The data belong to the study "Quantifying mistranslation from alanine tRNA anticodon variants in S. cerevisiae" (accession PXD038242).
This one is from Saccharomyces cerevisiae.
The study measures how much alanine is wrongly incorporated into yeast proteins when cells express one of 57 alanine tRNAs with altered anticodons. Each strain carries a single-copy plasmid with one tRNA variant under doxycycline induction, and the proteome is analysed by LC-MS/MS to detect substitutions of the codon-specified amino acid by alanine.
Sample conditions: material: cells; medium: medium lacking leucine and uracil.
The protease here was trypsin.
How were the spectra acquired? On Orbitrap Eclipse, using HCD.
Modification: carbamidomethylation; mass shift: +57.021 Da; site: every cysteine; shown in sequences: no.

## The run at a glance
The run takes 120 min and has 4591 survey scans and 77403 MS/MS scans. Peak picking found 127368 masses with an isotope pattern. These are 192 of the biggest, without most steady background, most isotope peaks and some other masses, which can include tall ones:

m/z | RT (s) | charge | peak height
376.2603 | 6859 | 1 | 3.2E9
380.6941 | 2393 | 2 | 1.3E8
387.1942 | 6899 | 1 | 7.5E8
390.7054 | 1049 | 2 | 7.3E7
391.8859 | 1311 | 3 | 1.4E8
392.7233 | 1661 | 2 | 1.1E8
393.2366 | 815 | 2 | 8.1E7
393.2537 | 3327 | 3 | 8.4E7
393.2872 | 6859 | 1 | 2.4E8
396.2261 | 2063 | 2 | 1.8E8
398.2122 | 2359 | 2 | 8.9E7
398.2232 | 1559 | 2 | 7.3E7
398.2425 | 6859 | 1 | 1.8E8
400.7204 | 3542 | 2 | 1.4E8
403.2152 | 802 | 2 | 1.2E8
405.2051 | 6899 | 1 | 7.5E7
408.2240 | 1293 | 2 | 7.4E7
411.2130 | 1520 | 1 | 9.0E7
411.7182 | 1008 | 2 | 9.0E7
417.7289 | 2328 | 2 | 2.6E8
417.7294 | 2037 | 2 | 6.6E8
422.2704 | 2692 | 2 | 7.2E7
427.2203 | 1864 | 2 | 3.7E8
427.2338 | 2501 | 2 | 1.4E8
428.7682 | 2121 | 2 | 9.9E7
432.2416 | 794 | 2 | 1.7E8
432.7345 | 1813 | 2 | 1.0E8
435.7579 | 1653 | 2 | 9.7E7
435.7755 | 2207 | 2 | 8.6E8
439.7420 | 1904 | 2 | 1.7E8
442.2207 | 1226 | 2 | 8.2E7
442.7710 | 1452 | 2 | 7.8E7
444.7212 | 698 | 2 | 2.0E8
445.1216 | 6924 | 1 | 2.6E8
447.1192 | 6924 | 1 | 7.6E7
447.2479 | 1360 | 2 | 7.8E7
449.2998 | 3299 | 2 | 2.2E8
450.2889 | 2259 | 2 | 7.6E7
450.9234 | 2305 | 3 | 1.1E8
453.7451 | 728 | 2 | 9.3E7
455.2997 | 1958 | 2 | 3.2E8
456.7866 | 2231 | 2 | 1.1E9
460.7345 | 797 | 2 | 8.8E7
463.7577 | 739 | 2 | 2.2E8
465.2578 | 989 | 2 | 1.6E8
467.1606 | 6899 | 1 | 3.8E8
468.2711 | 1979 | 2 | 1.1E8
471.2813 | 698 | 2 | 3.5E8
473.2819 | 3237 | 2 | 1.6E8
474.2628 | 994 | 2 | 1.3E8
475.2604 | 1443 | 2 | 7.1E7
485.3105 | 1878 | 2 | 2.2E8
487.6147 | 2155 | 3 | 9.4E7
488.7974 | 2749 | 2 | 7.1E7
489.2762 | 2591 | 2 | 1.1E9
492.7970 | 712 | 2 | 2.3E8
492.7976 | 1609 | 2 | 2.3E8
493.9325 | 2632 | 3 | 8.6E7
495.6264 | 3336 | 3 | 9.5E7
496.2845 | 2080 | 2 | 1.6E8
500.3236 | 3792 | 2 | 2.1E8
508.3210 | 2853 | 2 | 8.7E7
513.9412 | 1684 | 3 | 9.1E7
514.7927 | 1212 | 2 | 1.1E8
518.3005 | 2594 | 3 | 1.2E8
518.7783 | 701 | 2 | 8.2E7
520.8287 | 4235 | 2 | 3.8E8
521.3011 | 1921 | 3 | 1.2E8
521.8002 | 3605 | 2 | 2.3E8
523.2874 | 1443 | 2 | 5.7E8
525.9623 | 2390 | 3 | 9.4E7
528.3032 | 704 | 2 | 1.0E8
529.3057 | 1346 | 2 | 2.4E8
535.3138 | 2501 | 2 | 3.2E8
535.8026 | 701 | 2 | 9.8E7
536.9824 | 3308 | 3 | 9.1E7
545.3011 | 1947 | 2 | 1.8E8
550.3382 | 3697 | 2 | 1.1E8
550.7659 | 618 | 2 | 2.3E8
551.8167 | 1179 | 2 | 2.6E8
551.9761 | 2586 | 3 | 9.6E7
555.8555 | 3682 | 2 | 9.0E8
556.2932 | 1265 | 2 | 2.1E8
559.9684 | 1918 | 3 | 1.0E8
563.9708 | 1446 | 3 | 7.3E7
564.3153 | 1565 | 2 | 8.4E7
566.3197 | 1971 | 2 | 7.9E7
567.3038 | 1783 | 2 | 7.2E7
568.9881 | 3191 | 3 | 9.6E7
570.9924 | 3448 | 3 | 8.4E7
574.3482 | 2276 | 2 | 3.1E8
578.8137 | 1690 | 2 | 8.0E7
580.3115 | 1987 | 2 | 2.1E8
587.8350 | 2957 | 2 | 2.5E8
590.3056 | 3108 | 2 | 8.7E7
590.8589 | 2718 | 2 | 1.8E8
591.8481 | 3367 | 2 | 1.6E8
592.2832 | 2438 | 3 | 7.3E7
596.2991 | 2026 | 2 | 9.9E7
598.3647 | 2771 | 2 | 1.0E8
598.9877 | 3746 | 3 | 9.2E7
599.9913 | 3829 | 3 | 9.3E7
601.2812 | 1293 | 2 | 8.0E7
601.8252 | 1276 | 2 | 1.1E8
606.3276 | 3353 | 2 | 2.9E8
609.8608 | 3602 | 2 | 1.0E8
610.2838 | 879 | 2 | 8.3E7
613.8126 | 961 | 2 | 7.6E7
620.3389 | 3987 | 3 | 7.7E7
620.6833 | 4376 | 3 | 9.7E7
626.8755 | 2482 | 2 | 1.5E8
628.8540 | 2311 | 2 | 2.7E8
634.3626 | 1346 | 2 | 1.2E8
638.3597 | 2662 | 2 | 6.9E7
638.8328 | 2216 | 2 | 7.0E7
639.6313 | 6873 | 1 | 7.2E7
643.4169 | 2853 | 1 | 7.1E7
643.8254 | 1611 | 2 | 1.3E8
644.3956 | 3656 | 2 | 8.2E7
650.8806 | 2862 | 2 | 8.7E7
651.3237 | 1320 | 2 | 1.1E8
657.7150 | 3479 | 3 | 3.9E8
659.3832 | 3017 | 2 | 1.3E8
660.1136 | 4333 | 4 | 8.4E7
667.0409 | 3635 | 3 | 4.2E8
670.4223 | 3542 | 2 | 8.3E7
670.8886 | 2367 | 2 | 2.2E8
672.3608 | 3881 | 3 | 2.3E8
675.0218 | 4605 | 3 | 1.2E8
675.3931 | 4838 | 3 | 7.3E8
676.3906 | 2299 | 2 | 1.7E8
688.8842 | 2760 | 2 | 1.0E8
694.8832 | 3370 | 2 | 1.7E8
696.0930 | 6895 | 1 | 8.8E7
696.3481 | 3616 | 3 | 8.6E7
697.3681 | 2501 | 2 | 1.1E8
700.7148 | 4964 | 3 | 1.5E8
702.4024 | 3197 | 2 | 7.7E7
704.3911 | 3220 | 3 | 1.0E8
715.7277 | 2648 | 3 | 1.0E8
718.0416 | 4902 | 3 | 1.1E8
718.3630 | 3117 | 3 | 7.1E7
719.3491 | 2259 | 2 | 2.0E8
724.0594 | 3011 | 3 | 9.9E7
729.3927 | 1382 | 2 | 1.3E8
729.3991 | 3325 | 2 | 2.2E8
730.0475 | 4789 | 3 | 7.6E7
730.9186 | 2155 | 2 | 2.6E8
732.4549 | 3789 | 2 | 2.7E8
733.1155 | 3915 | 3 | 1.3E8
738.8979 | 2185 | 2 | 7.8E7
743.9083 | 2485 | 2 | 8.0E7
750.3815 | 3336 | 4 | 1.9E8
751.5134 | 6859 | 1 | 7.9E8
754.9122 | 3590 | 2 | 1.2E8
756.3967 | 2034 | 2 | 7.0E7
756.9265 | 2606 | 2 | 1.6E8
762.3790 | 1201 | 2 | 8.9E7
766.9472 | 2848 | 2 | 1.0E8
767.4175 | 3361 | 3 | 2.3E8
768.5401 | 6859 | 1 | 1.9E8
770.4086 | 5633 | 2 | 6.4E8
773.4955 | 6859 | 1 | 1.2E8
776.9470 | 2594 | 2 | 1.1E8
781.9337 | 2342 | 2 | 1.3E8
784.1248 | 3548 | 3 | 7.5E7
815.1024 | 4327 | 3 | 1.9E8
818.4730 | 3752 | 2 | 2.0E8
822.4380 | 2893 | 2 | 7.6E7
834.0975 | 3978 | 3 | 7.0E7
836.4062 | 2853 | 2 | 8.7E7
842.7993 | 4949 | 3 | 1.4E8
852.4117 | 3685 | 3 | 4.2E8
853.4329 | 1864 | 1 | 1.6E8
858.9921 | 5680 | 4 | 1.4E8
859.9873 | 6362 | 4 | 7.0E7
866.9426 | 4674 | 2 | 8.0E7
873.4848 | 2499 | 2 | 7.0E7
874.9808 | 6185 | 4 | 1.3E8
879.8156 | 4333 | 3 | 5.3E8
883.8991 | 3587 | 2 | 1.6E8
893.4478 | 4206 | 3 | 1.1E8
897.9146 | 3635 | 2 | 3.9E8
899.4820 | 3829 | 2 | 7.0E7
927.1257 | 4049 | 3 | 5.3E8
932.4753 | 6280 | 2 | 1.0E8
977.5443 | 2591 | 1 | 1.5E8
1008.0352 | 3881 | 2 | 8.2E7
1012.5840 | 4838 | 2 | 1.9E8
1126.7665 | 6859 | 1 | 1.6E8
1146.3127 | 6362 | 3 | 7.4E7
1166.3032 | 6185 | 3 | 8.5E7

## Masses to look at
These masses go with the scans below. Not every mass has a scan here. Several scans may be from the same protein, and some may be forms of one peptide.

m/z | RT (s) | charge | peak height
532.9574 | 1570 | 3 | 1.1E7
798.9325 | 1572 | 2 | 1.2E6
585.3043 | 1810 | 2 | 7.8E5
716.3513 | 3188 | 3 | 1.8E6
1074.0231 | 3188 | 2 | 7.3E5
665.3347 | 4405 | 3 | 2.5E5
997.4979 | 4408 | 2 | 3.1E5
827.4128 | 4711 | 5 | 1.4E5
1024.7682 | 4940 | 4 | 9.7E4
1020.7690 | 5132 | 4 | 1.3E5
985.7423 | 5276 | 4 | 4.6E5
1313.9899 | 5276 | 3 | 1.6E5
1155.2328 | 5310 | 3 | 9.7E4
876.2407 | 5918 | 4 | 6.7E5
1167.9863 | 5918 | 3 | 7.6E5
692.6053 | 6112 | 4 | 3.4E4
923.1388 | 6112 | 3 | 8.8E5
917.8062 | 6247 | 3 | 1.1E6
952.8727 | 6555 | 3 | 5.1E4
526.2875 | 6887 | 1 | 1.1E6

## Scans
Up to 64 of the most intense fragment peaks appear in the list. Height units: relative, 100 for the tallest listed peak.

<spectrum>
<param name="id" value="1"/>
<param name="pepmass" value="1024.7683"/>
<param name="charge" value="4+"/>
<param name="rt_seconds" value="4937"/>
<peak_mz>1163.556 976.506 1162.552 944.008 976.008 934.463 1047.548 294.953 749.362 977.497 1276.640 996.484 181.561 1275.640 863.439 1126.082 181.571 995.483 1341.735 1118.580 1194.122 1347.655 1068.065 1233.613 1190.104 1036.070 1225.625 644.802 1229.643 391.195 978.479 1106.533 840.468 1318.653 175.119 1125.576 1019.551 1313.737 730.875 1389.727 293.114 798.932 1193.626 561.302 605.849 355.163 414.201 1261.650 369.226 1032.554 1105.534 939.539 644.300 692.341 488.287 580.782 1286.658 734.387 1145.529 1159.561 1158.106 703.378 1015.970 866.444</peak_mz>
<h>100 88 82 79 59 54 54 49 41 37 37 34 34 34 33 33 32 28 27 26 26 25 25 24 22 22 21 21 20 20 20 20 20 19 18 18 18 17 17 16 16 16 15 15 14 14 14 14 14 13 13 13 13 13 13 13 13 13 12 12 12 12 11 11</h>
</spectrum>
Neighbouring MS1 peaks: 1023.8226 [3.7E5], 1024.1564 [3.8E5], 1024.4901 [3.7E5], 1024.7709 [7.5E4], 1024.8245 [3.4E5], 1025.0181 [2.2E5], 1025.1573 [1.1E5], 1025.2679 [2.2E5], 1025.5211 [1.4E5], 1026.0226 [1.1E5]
Call: RFSITEEAIADNLDAAEDAIPEQPLEQK[Acetyl]LM[Oxidation]SSRPPR
Assignment confidence: 99%
Ions assigned: {"175.119": "y1", "369.226": "y3", "798.932": "y13++", "976.008": "y16++", "1032.554": "y17++", "1068.065": "y18++", "1125.576": "y19++", "1190.104": "y20++", "1225.625": "y21++", "1318.653": "y23++", "734.387": "b6", "934.463": "b8", "1047.548": "b9", "1118.580": "b10", "1233.613": "b11", "1347.655": "b12", "730.875": "b13++", "1275.640": "b34+++", "944.008": "y16-CH4SO++", "1036.070": "y18-CH4SO++", "1158.106": "y20-CH4SO++", "1193.626": "y21-CH4SO++", "1286.658": "y23-CH4SO++", "1019.551": "a9", "355.163": "int(PEQ)", "414.201": "int(IADN)", "976.506": "y16++ isotope", "1126.082": "y19++ isotope", "1194.122": "y21-CH4SO++ isotope"}

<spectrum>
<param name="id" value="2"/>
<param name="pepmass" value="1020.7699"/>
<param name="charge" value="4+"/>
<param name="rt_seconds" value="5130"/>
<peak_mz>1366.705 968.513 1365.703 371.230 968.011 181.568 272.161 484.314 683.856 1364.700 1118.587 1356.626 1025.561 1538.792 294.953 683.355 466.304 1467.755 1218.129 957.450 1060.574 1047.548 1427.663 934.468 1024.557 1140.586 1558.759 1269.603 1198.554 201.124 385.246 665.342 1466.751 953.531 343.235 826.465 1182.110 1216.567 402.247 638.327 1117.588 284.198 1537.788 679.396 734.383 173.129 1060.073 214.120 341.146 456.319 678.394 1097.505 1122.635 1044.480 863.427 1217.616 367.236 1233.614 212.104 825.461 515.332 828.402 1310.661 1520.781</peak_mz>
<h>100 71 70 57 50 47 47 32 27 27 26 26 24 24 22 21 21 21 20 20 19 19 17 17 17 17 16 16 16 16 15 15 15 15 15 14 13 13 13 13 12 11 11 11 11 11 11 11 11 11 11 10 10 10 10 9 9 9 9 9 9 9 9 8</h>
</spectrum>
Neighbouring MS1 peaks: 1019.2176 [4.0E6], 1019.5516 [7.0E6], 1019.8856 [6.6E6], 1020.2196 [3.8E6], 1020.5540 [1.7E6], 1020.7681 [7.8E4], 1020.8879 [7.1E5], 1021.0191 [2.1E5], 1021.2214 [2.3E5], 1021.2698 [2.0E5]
Compared with scan 1, this peptide measures about 15.99 Da lighter. The peaks in common include scan 1's b6, b8, b9, b10 and b11. Moved by the same mass, divided by the ion's charge: that scan's y16++ to 968.011, y17++ to 1024.557, y18++ to 1060.073, y19++ to 1117.588, y20++ to 1182.110.
Call: RFSITEEAIADNLDAAEDAIPEQPLEQK[Acetyl]LMSSRPPR
Assignment confidence: 90%
Ions assigned: {"968.011": "y16++", "1024.557": "y17++", "1060.073": "y18++", "1117.588": "y19++", "1182.110": "y20++", "1217.616": "y21++", "1310.661": "y23++", "734.383": "b6", "863.427": "b7", "934.468": "b8", "1047.548": "b9", "1118.587": "b10", "1233.614": "b11", "1558.759": "b14-NH3", "968.513": "y16++ isotope", "1060.574": "y18++ isotope"}

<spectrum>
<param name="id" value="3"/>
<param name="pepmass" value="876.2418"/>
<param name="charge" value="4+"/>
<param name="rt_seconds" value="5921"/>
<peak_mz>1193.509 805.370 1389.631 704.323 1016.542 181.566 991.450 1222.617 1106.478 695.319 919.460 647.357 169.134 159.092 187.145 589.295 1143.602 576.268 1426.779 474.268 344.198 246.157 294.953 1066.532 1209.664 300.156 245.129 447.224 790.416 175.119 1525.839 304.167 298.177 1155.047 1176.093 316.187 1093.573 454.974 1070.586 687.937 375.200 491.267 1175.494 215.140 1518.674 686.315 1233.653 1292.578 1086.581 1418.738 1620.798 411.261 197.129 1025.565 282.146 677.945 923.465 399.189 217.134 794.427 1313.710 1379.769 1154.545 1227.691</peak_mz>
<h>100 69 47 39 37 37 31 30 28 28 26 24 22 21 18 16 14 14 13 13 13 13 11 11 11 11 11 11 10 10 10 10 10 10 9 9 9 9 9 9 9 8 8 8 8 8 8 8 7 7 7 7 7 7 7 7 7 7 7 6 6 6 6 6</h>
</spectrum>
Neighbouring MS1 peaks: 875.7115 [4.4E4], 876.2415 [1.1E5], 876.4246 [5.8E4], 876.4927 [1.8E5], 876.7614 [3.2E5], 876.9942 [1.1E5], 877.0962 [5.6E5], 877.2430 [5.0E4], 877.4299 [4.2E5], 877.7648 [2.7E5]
Call: TITLPGLINIATYVPNASHVIK[Acetyl]GPAELK[Acetyl]ETTR
Assignment confidence: 40%
Competing matches: something unlisted - 60%
Ions assigned: {"175.119": "y1", "1086.581": "y9", "1143.602": "y10", "1313.710": "y11", "1426.779": "y12", "1016.542": "y18++", "1233.653": "y22++", "215.140": "b2", "316.187": "b3", "197.129": "b2-H2O", "298.177": "b3-H2O", "411.261": "b4-H2O", "187.145": "a2"}

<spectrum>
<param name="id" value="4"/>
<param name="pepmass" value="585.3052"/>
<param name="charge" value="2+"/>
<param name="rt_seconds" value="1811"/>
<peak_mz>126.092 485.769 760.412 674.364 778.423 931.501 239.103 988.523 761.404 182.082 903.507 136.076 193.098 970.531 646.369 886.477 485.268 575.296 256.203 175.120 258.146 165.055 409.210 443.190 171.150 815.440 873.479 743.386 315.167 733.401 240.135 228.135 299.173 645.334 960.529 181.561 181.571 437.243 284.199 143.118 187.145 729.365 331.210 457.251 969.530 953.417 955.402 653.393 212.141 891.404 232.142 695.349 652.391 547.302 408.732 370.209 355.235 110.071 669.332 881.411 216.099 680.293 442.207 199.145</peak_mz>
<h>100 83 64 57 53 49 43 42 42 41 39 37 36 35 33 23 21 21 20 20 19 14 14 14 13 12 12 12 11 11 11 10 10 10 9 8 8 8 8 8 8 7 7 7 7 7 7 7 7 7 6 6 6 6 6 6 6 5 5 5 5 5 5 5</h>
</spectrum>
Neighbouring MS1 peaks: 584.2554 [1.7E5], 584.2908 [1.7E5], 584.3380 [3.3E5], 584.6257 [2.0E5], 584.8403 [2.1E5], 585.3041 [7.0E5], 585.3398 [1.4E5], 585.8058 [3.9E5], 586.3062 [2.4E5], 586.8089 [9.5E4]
Call: RPASYVSK[Acetyl]GY
Assignment confidence: 99%
Ions assigned: {"182.082": "y1", "239.103": "y2", "409.210": "y3", "575.296": "b5", "674.364": "b6", "761.404": "b7", "931.501": "b8", "988.523": "b9", "743.386": "b7-H2O", "457.251": "b8-H2O++", "547.302": "a5", "646.369": "a6", "733.401": "a7", "903.507": "a8", "960.529": "a9", "315.167": "int(SK[Acetyl]G)", "126.092": "immonium K(ac)-NH3", "136.076": "immonium Y", "143.118": "immonium K(ac)"}

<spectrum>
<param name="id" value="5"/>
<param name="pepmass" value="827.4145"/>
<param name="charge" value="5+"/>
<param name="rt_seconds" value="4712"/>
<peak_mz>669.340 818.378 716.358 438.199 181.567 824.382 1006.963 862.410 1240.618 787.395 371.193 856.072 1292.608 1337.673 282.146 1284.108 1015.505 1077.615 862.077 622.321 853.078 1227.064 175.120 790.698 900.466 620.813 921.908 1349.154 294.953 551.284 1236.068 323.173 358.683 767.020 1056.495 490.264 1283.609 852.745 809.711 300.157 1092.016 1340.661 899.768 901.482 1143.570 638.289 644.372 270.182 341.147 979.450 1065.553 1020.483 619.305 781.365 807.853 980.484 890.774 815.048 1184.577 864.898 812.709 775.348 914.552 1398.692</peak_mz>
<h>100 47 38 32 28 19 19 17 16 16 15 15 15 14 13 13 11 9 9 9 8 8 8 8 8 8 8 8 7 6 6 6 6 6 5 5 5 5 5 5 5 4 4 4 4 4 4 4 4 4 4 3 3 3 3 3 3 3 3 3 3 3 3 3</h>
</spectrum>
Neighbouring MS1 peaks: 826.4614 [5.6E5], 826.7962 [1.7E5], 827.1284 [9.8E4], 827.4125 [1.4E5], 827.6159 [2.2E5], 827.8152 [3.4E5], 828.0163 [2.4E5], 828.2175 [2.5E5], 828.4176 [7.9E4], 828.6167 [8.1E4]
Call: N[Deamidated]GELVMHVVSEHVENAGVHSGDATLIVPPQDLAPETVDR
Assignment confidence: 65%
Competing matches: something unlisted - 35%
Ions assigned: {"175.120": "y1", "490.264": "y4", "619.305": "y5", "716.358": "y6", "358.683": "y6++", "787.395": "y7", "1015.505": "y9", "1143.570": "y10", "1240.618": "y11", "620.813": "y11++", "1337.673": "y12", "669.340": "y12++", "980.484": "b9", "781.365": "b14++", "1020.483": "b19++", "767.020": "b22+++", "790.698": "b23+++", "1236.068": "b24++", "824.382": "b24+++", "1292.608": "b25++", "862.077": "b25+++", "1349.154": "b26++", "899.768": "b26+++", "1398.692": "b27++", "864.898": "b16-H2O++", "1227.064": "b24-H2O++", "1283.609": "b25-H2O++", "1284.108": "b25-NH3++", "282.146": "int(GEL-H2O)", "300.157": "int(GEL)", "323.173": "int(PPQ)", "341.147": "int(PQD)", "438.199": "int(PPQD)", "551.284": "int(PPQDL)", "622.321": "int(PPQDLA)", "862.410": "b25+++ isotope"}

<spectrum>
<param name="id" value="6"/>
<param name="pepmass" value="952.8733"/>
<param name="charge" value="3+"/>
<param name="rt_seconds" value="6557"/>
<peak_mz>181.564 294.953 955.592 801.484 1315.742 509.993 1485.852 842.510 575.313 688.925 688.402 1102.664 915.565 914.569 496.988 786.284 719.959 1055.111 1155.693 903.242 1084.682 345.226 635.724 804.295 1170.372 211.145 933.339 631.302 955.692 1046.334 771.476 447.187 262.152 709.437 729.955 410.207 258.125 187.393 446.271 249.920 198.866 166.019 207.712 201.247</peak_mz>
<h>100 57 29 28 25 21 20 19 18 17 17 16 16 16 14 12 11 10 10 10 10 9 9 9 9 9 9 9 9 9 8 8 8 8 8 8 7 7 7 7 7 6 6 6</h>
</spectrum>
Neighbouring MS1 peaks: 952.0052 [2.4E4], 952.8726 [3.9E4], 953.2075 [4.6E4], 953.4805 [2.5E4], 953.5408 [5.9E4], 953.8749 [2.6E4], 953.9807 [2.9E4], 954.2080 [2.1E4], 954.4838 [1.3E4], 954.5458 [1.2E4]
Call: LAVDYSVPLVTNVK[Acetyl]CAK[Acetyl]LLIEAISR
Assignment confidence: 40%
Competing matches: something unlisted - 60%
Ions assigned: {"262.152": "y2", "446.271": "y4", "575.313": "y5", "688.402": "y6", "801.484": "y7", "914.569": "y8", "1084.682": "y9", "1315.742": "y11", "1485.852": "y12", "1055.111": "y18++", "631.302": "b6-H2O", "915.565": "y8 isotope"}

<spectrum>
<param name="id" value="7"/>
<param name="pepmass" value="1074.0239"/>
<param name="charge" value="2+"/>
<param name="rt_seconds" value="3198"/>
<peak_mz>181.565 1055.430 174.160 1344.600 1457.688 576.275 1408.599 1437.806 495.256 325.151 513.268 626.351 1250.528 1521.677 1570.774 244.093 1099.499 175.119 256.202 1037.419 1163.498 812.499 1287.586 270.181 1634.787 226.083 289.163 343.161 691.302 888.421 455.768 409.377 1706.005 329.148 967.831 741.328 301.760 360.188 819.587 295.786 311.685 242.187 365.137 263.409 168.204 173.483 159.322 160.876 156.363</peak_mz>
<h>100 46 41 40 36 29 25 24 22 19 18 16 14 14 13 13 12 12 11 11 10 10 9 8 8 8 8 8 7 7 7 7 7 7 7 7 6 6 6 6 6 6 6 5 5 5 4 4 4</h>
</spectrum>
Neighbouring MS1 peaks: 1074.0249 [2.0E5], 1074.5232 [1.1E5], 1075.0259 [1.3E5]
Call: ENVK[Acetyl]ILGTSPDM[Oxidation]IDSAENR
Assignment confidence: 99%
Ions assigned: {"175.119": "y1", "289.163": "y2", "576.275": "y5", "691.302": "y6", "1163.498": "y10", "1250.528": "y11", "1408.599": "y13", "1521.677": "y14", "1634.787": "y15", "244.093": "b2", "343.161": "b3", "513.268": "b4", "626.351": "b5", "1099.499": "y10-CH4SO", "1287.586": "y12-CH4SO", "1344.600": "y13-CH4SO", "1457.688": "y14-CH4SO", "1570.774": "y15-CH4SO", "226.083": "b2-H2O", "325.151": "b3-H2O", "495.256": "b4-H2O"}

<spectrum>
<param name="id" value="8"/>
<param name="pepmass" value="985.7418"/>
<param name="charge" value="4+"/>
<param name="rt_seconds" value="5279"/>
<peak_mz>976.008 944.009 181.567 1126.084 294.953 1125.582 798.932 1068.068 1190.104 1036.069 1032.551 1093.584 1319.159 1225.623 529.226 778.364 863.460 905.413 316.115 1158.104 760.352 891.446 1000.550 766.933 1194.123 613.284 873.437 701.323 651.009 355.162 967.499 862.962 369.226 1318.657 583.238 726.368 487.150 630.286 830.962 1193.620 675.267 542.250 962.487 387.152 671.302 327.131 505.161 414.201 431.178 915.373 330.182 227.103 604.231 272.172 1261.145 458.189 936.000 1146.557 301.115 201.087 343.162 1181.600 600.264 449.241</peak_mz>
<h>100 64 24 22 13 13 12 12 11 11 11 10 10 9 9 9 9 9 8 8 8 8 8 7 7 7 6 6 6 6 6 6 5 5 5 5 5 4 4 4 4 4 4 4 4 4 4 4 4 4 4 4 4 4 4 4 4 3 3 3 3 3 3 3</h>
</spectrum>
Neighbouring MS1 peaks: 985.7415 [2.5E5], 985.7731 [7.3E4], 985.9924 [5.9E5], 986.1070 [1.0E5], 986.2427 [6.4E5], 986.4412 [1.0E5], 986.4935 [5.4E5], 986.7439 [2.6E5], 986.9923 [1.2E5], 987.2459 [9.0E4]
Relative to scan 1, this peptide measures about 156.11 Da lighter. Shared peaks include that scan's y13++, y16++, y17++, y18++, y19++, y20++, y21++ and y23++. Shifted by that mass: that scan's b8 to 778.364 (b7 here), b9 to 891.446 (b8 here), b10 to 962.487 (b9 here).
Call: FSITEEAIADNLDAAEDAIPEQPLEQK[Acetyl]LM[Oxidation]SSRPPR
Assignment confidence: 90%
Ions assigned: {"272.172": "y2", "369.226": "y3", "798.932": "y13++", "862.962": "y14++", "976.008": "y16++", "651.009": "y16+++", "1032.551": "y17++", "1068.068": "y18++", "1125.582": "y19++", "1190.104": "y20++", "1225.623": "y21++", "1261.145": "y22++", "1318.657": "y23++", "449.241": "b4", "778.364": "b7", "891.446": "b8", "962.487": "b9", "766.933": "y13-CH4SO++", "830.962": "y14-CH4SO++", "944.009": "y16-CH4SO++", "967.499": "y16-NH3++", "1000.550": "y17-CH4SO++", "1036.069": "y18-CH4SO++", "1093.584": "y19-CH4SO++", "1158.104": "y20-CH4SO++", "1181.600": "y20-NH3++", "1193.620": "y21-CH4SO++", "330.182": "b3-H2O", "760.352": "b7-H2O", "873.437": "b8-H2O", "201.087": "int(EA)", "227.103": "int(PE)", "301.115": "int(ADN)", "316.115": "int(AED)", "343.162": "int(DNL)", "355.162": "int(PEQ)", "387.152": "int(DAAE)", "414.201": "int(IADN)", "431.178": "int(TEEA)", "458.189": "int(DNLD)", "863.460": "y14++ isotope", "1126.084": "y19++ isotope", "1194.123": "y21-CH4SO++ isotope", "1319.159": "y23++ isotope"}

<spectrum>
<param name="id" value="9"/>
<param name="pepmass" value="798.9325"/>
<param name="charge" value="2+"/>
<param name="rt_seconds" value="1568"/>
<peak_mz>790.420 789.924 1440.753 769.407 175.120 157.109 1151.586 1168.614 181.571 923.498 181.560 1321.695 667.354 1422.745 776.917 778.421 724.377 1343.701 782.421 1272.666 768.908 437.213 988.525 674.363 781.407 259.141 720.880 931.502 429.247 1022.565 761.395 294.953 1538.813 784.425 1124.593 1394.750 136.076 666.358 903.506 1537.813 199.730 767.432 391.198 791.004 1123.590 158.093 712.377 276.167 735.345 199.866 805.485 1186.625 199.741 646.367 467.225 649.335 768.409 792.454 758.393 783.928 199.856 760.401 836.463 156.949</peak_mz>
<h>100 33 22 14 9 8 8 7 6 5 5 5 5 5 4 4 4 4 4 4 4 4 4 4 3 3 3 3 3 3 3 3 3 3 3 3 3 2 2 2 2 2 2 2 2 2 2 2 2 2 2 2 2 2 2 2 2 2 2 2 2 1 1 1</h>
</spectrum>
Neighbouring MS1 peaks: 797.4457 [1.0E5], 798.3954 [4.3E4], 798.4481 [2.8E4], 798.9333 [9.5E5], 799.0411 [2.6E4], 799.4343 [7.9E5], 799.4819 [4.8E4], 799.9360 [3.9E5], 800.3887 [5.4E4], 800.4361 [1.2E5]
Compared with scan 4, the neutral mass is about 427.25 Da heavier. Recurring here: that scan's b6, b7, b8 and b9. Shifted by that mass: scan 4's y2 to 666.358 (y5 here), y3 to 836.463 (y6 here).
Call: RPASYVSK[Acetyl]GYK[Acetyl]TR
Assignment confidence: 90%
Ions assigned: {"175.120": "y1", "276.167": "y2", "666.358": "y5", "836.463": "y6", "923.498": "y7", "1022.565": "y8", "1272.666": "y10", "1343.701": "y11", "1440.753": "y12", "720.880": "y12++", "674.363": "b6", "761.395": "b7", "931.502": "b8", "988.525": "b9", "1151.586": "b10", "1321.695": "b11", "1422.745": "b12", "157.109": "y1-H2O", "158.093": "y1-NH3", "259.141": "y2-NH3", "429.247": "y3-NH3", "649.335": "y5-NH3", "1168.614": "y9-NH3", "646.367": "a6", "903.506": "a8", "1123.590": "a10", "1394.750": "a12", "789.924": "precursor-H2O++", "790.420": "precursor-NH3++", "391.198": "int(K[Acetyl]GY)", "136.076": "immonium Y"}

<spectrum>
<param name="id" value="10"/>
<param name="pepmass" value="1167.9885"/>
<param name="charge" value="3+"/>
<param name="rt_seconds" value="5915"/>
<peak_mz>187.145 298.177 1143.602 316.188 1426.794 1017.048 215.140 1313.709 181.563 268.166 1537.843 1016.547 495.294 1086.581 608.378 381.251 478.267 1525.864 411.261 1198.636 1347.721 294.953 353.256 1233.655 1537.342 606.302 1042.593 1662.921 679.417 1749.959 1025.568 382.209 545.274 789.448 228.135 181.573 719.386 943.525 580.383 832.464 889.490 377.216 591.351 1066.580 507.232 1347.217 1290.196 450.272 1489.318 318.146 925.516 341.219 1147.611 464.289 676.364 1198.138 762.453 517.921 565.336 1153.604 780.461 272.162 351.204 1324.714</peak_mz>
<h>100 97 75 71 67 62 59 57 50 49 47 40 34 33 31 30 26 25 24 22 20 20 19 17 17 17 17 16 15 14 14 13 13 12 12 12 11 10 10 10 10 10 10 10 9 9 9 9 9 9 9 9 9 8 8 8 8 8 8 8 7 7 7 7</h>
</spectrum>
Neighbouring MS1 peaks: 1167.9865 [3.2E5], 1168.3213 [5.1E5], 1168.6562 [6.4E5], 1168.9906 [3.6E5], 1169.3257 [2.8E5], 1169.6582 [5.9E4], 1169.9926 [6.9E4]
Call: TITLPGLINIATYVPNASHVIK[Acetyl]GPAELK[Acetyl]ETTR
Assignment confidence: 90%
Ions assigned: {"377.216": "y3", "676.364": "y5", "789.448": "y6", "1086.581": "y9", "1143.602": "y10", "1313.709": "y11", "1426.794": "y12", "1525.864": "y13", "1662.921": "y14", "1749.959": "y15", "1016.547": "y18++", "1147.611": "y20++", "1198.138": "y21++", "1233.655": "y22++", "1290.196": "y23++", "1347.217": "y24++", "1537.342": "y28++", "215.140": "b2", "316.188": "b3", "298.177": "b3-H2O", "411.261": "b4-H2O", "565.336": "b6-H2O", "187.145": "a2", "228.135": "int(IN)", "268.166": "int(LPG)", "341.219": "int(LIN)", "381.251": "int(LPGL)", "382.209": "int(VPNA)", "495.294": "int(PGLIN)", "507.232": "int(PNASH)", "606.302": "int(PNASHV)", "608.378": "int(PGLINI)", "1017.048": "y18++ isotope", "1198.636": "y21++ isotope", "1347.721": "y24++ isotope", "1537.843": "y28++ isotope"}

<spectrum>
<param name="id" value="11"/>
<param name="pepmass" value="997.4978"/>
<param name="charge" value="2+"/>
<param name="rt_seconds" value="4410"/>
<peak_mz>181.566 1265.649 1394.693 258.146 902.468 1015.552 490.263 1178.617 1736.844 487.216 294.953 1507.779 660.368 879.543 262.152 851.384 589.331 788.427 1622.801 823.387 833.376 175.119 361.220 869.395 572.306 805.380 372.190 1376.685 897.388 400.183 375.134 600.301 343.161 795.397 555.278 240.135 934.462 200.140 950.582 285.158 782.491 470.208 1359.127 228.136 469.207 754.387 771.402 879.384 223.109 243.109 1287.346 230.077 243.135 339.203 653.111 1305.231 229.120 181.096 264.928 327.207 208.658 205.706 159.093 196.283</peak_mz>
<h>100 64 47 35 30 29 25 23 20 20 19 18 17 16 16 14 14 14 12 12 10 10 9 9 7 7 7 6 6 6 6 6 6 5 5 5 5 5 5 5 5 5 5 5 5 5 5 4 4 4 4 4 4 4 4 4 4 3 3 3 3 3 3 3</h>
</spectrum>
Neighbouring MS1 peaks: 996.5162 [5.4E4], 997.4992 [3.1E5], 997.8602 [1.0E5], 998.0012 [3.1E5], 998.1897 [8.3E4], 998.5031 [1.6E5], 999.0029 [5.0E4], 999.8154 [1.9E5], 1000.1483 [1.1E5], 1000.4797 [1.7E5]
Call: SK[Acetyl]NDLESYLNQAVEVSR
Assignment confidence: 99%
Ions assigned: {"175.119": "y1", "262.152": "y2", "361.220": "y3", "490.263": "y4", "589.331": "y5", "660.368": "y6", "788.427": "y7", "902.468": "y8", "1015.552": "y9", "1178.617": "y10", "1265.649": "y11", "1394.693": "y12", "1507.779": "y13", "754.387": "y13++", "1622.801": "y14", "1736.844": "y15", "258.146": "b2", "372.190": "b3", "487.216": "b4", "600.301": "b5", "572.306": "y5-NH3", "771.402": "y7-NH3", "1376.685": "y12-H2O", "240.135": "b2-H2O", "469.207": "b4-H2O", "200.140": "int(LN-CO)", "228.136": "int(LN)", "229.120": "int(DL)", "230.077": "int(ND)", "243.109": "int(NQ)", "243.135": "int(LE)", "285.158": "int(K[Acetyl]N)", "343.161": "int(NDL)", "400.183": "int(K[Acetyl]ND)"}

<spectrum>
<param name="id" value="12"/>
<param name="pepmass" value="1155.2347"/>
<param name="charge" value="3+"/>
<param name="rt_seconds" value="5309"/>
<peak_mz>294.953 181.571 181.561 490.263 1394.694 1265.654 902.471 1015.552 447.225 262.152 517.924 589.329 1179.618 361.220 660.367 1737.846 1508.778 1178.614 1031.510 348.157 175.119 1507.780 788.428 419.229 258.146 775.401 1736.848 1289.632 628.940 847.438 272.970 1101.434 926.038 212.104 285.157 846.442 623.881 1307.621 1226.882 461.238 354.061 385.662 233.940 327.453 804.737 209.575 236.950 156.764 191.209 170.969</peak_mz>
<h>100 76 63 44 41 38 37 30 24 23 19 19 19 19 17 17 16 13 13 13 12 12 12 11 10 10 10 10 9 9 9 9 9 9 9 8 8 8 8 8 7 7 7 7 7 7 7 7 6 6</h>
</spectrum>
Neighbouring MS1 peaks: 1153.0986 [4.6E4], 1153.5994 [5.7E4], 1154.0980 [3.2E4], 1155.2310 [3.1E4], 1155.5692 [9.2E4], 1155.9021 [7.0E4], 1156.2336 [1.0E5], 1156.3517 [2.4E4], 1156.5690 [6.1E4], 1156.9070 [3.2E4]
Compared with scan 11, this peptide measures about 1469.70 Da heavier. The peaks in common include that scan's y7, y8, y9, y10, y11, y12, y13 and y15.
Call: PSYVLSGAAM[Oxidation]NTVYSK[Acetyl]NDLESYLNQAVEVSR
Assignment confidence: 99%
Ions assigned: {"175.119": "y1", "262.152": "y2", "361.220": "y3", "490.263": "y4", "589.329": "y5", "660.367": "y6", "788.428": "y7", "902.471": "y8", "1015.552": "y9", "1178.614": "y10", "1265.654": "y11", "1394.694": "y12", "1507.780": "y13", "1736.848": "y15", "348.157": "b3", "447.225": "b4", "775.401": "b8", "846.442": "b9", "1307.621": "b13", "1289.632": "b13-H2O", "419.229": "a4", "258.146": "int(SK[Acetyl])", "285.157": "int(K[Acetyl]N)", "847.438": "b9 isotope", "1179.618": "y10 isotope", "1508.778": "y13 isotope", "1737.846": "y15 isotope"}

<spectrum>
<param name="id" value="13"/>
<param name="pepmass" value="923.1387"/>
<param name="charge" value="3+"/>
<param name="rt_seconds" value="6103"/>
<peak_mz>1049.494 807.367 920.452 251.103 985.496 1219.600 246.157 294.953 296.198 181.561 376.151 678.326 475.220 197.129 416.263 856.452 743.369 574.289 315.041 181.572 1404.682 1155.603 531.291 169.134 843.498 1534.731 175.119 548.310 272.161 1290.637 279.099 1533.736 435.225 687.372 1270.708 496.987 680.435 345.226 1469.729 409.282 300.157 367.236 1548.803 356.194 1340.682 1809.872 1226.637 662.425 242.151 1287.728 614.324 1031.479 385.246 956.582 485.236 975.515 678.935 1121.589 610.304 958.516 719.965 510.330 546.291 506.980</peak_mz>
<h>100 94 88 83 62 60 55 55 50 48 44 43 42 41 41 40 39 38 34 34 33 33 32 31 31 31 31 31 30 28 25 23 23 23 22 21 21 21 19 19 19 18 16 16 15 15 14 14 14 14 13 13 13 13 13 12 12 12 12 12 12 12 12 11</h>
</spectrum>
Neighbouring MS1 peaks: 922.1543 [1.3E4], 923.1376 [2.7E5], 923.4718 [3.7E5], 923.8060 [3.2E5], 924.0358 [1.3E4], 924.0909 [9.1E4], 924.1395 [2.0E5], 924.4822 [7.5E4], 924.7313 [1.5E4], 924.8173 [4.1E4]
Call: DYPVVITK[Acetyl]YIENAK[Acetyl]EIEM[Oxidation]DAVAR
Assignment confidence: 90%
Ions assigned: {"175.119": "y1", "246.157": "y2", "345.226": "y3", "416.263": "y4", "531.291": "y5", "678.326": "y6", "807.367": "y7", "920.452": "y8", "1049.494": "y9", "1219.600": "y10", "610.304": "y10++", "1290.637": "y11", "1404.682": "y12", "1533.736": "y13", "1809.872": "y15", "279.099": "b2", "376.151": "b3", "475.220": "b4", "574.289": "b5", "687.372": "b6", "1121.589": "b9", "1548.803": "b13", "614.324": "y6-CH4SO", "743.369": "y7-CH4SO", "856.452": "y8-CH4SO", "985.496": "y9-CH4SO", "1031.479": "y9-H2O", "1155.603": "y10-CH4SO", "1226.637": "y11-CH4SO", "1340.682": "y12-CH4SO", "1469.729": "y13-CH4SO", "251.103": "a2", "546.291": "a5", "169.134": "int(PV-CO)", "197.129": "int(PV)", "242.151": "int(AK[Acetyl])", "272.161": "int(TK[Acetyl])", "296.198": "int(PVV)", "300.157": "int(K[Acetyl]E)", "356.194": "int(NAK[Acetyl])", "367.236": "int(ITK[Acetyl]-H2O)", "385.246": "int(ITK[Acetyl])", "409.282": "int(PVVI)", "435.225": "int(TK[Acetyl]Y)", "485.236": "int(ENAK[Acetyl])", "510.330": "int(PVVIT)", "548.310": "int(ITK[Acetyl]Y)", "680.435": "int(PVVITK[Acetyl])", "1534.731": "y13 isotope"}

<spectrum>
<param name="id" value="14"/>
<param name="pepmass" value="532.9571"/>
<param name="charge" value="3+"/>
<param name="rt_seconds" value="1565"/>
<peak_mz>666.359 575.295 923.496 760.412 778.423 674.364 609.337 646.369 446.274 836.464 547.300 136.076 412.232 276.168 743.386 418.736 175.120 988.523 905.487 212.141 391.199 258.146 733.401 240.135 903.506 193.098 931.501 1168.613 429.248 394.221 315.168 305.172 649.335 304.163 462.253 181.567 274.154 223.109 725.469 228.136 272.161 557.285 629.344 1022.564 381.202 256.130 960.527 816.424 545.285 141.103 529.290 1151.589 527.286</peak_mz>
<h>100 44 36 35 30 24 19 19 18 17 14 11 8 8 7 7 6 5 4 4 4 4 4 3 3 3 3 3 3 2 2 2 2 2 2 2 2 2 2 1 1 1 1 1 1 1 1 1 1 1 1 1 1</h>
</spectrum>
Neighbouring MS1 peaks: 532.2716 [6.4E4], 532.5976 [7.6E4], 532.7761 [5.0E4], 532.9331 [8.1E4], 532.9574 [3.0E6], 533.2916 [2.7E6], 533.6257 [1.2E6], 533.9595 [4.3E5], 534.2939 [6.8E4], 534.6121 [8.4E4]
Same neutral mass as scan 9, at another charge and at about the same time. Shared peaks include scan 9's b9, b10, y1, y2, y5, y6, y7 and y8.
Call: RPASYVSK[Acetyl]GYK[Acetyl]TR
Assignment confidence: 90%
Ions assigned: {"175.120": "y1", "276.168": "y2", "446.274": "y3", "609.337": "y4", "305.172": "y4++", "666.359": "y5", "836.464": "y6", "418.736": "y6++", "923.496": "y7", "462.253": "y7++", "1022.564": "y8", "412.232": "b4", "575.295": "b5", "674.364": "b6", "381.202": "b7++", "931.501": "b8", "988.523": "b9", "1151.589": "b10", "429.248": "y3-NH3", "649.335": "y5-NH3", "905.487": "y7-H2O", "1168.613": "y9-NH3", "394.221": "b4-H2O", "557.285": "b5-H2O", "743.386": "b7-H2O", "547.300": "a5", "646.369": "a6", "903.506": "a8", "960.527": "a9", "228.136": "int(K[Acetyl]G)", "240.135": "int(SK[Acetyl]-H2O)", "256.130": "int(PAS)", "258.146": "int(SK[Acetyl])", "272.161": "int(K[Acetyl]T)", "315.168": "int(SK[Acetyl]G)", "391.199": "int(K[Acetyl]GY)", "136.076": "immonium Y"}

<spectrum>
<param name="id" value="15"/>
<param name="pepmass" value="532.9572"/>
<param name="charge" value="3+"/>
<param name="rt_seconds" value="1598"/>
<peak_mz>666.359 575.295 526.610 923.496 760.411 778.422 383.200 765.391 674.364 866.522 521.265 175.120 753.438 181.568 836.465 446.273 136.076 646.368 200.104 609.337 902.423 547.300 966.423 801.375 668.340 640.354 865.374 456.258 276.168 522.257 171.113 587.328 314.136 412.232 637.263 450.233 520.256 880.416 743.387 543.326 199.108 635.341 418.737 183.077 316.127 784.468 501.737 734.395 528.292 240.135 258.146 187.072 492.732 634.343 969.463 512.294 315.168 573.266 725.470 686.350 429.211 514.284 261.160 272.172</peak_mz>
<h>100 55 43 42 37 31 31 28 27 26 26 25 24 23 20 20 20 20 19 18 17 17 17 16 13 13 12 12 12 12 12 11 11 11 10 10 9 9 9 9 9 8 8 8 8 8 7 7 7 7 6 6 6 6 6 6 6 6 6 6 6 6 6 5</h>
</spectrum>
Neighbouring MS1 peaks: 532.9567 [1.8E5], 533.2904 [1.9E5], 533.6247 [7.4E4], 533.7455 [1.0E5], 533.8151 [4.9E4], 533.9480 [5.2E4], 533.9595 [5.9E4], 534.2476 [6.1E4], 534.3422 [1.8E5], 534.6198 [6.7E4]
The same precursor as scan 14. Recurring here: that scan's y1, y2, y3, y4, y5, y6, y6++ and y7.
Call: RPASYVSK[Acetyl]GYK[Acetyl]TR
Assignment confidence: 90%
Ions assigned: {"175.120": "y1", "276.168": "y2", "446.273": "y3", "609.337": "y4", "666.359": "y5", "836.465": "y6", "418.737": "y6++", "923.496": "y7", "412.232": "b4", "575.295": "b5", "674.364": "b6", "743.387": "b7-H2O", "547.300": "a5", "646.368": "a6", "315.168": "int(SK[Acetyl]G)", "136.076": "immonium Y"}

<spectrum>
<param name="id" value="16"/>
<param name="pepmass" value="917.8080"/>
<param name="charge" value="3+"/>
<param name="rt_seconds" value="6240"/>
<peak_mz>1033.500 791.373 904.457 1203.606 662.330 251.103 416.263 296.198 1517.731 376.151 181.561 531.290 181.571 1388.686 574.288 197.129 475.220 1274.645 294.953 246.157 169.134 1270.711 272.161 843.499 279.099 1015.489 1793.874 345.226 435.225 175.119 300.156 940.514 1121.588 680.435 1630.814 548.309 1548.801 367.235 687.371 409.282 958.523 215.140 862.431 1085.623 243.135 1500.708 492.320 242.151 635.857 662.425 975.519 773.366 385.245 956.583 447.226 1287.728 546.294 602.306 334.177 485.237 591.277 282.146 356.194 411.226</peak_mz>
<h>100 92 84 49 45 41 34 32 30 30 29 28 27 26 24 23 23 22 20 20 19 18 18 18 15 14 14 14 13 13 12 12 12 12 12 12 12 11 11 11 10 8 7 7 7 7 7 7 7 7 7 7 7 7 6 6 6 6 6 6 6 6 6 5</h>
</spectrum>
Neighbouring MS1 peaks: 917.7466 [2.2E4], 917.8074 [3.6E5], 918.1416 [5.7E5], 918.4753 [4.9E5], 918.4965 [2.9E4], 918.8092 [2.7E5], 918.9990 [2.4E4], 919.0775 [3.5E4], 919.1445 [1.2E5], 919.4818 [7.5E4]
Against scan 13, the neutral mass is about 15.99 Da lighter. Shared peaks include scan 13's b6, b9, b13, y1, y2, y3, y4 and y5. Moved by the same mass: that scan's y6 to 662.330, y7 to 791.373, y8 to 904.457, y9 to 1033.500, y10 to 1203.606.
Call: DYPVVITK[Acetyl]YIENAK[Acetyl]EIEMDAVAR
Assignment confidence: 90%
Ions assigned: {"175.119": "y1", "246.157": "y2", "345.226": "y3", "416.263": "y4", "531.290": "y5", "662.330": "y6", "791.373": "y7", "904.457": "y8", "1033.500": "y9", "1203.606": "y10", "602.306": "y10++", "1274.645": "y11", "1388.686": "y12", "1517.731": "y13", "1630.814": "y14", "1793.874": "y15", "279.099": "b2", "376.151": "b3", "475.220": "b4", "574.288": "b5", "687.371": "b6", "958.523": "b8", "1121.588": "b9", "1548.801": "b13", "773.366": "y7-H2O", "1015.489": "y9-H2O", "1500.708": "y13-NH3", "940.514": "b8-H2O", "251.103": "a2", "447.226": "a4", "546.294": "a5", "169.134": "int(PV-CO)", "197.129": "int(PV)", "215.140": "int(IT)", "242.151": "int(AK[Acetyl])", "243.135": "int(IE)", "272.161": "int(TK[Acetyl])", "282.146": "int(K[Acetyl]E-H2O)", "296.198": "int(PVV)", "300.156": "int(K[Acetyl]E)", "334.177": "int(K[Acetyl]Y)", "356.194": "int(NAK[Acetyl])", "367.235": "int(ITK[Acetyl]-H2O)", "385.245": "int(ITK[Acetyl])", "409.282": "int(PVVI)", "435.225": "int(TK[Acetyl]Y)", "485.237": "int(ENAK[Acetyl])", "548.309": "int(ITK[Acetyl]Y)", "680.435": "int(PVVITK[Acetyl])"}

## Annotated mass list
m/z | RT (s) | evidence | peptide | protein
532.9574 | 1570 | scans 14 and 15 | RPASYVSK[Acetyl]GYK[Acetyl]TR | URA2
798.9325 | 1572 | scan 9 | RPASYVSK[Acetyl]GYK[Acetyl]TR | URA2
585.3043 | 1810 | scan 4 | RPASYVSK[Acetyl]GY | URA2
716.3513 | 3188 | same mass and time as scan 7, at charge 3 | ENVK[Acetyl]ILGTSPDM[Oxidation]IDSAENR | URA2
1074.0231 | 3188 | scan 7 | ENVK[Acetyl]ILGTSPDM[Oxidation]IDSAENR | URA2
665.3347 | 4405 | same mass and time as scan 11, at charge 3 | SK[Acetyl]NDLESYLNQAVEVSR | URA2
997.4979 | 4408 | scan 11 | SK[Acetyl]NDLESYLNQAVEVSR | URA2
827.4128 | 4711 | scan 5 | N[Deamidated]GELVMHVVSEHVENAGVHSGDATLIVPPQDLAPETVDR (uncertain) | URA2, if the peptide is right
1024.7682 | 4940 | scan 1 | RFSITEEAIADNLDAAEDAIPEQPLEQK[Acetyl]LM[Oxidation]SSRPPR | URA2
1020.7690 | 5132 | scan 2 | RFSITEEAIADNLDAAEDAIPEQPLEQK[Acetyl]LMSSRPPR | URA2
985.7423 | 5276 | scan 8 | FSITEEAIADNLDAAEDAIPEQPLEQK[Acetyl]LM[Oxidation]SSRPPR | URA2
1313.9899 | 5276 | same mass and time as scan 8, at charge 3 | FSITEEAIADNLDAAEDAIPEQPLEQK[Acetyl]LM[Oxidation]SSRPPR | URA2
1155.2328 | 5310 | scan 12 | PSYVLSGAAM[Oxidation]NTVYSK[Acetyl]NDLESYLNQAVEVSR | URA2
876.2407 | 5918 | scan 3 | TITLPGLINIATYVPNASHVIK[Acetyl]GPAELK[Acetyl]ETTR (only a guess) | URA2, if the peptide is right
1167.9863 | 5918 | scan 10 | TITLPGLINIATYVPNASHVIK[Acetyl]GPAELK[Acetyl]ETTR | URA2
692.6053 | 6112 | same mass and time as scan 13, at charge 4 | DYPVVITK[Acetyl]YIENAK[Acetyl]EIEM[Oxidation]DAVAR | URA2
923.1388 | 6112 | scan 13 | DYPVVITK[Acetyl]YIENAK[Acetyl]EIEM[Oxidation]DAVAR | URA2
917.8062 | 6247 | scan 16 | DYPVVITK[Acetyl]YIENAK[Acetyl]EIEMDAVAR | URA2
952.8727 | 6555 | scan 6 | LAVDYSVPLVTNVK[Acetyl]CAK[Acetyl]LLIEAISR (only a guess) | URA2, if the peptide is right
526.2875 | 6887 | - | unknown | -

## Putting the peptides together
- Scans 1, 2, 4, 7, 8, 9, 10, 11, 12, 13, 14, 15 and 16: 9 peptides of Multifunctional protein URA2 (URA2, P07259). These scans cover residues 1077-1095, 1136-1189, 1449-1461, 1504-1535 and 1855-1890 of its 2214 residues. Scans 3, 5 and 6 may belong here too.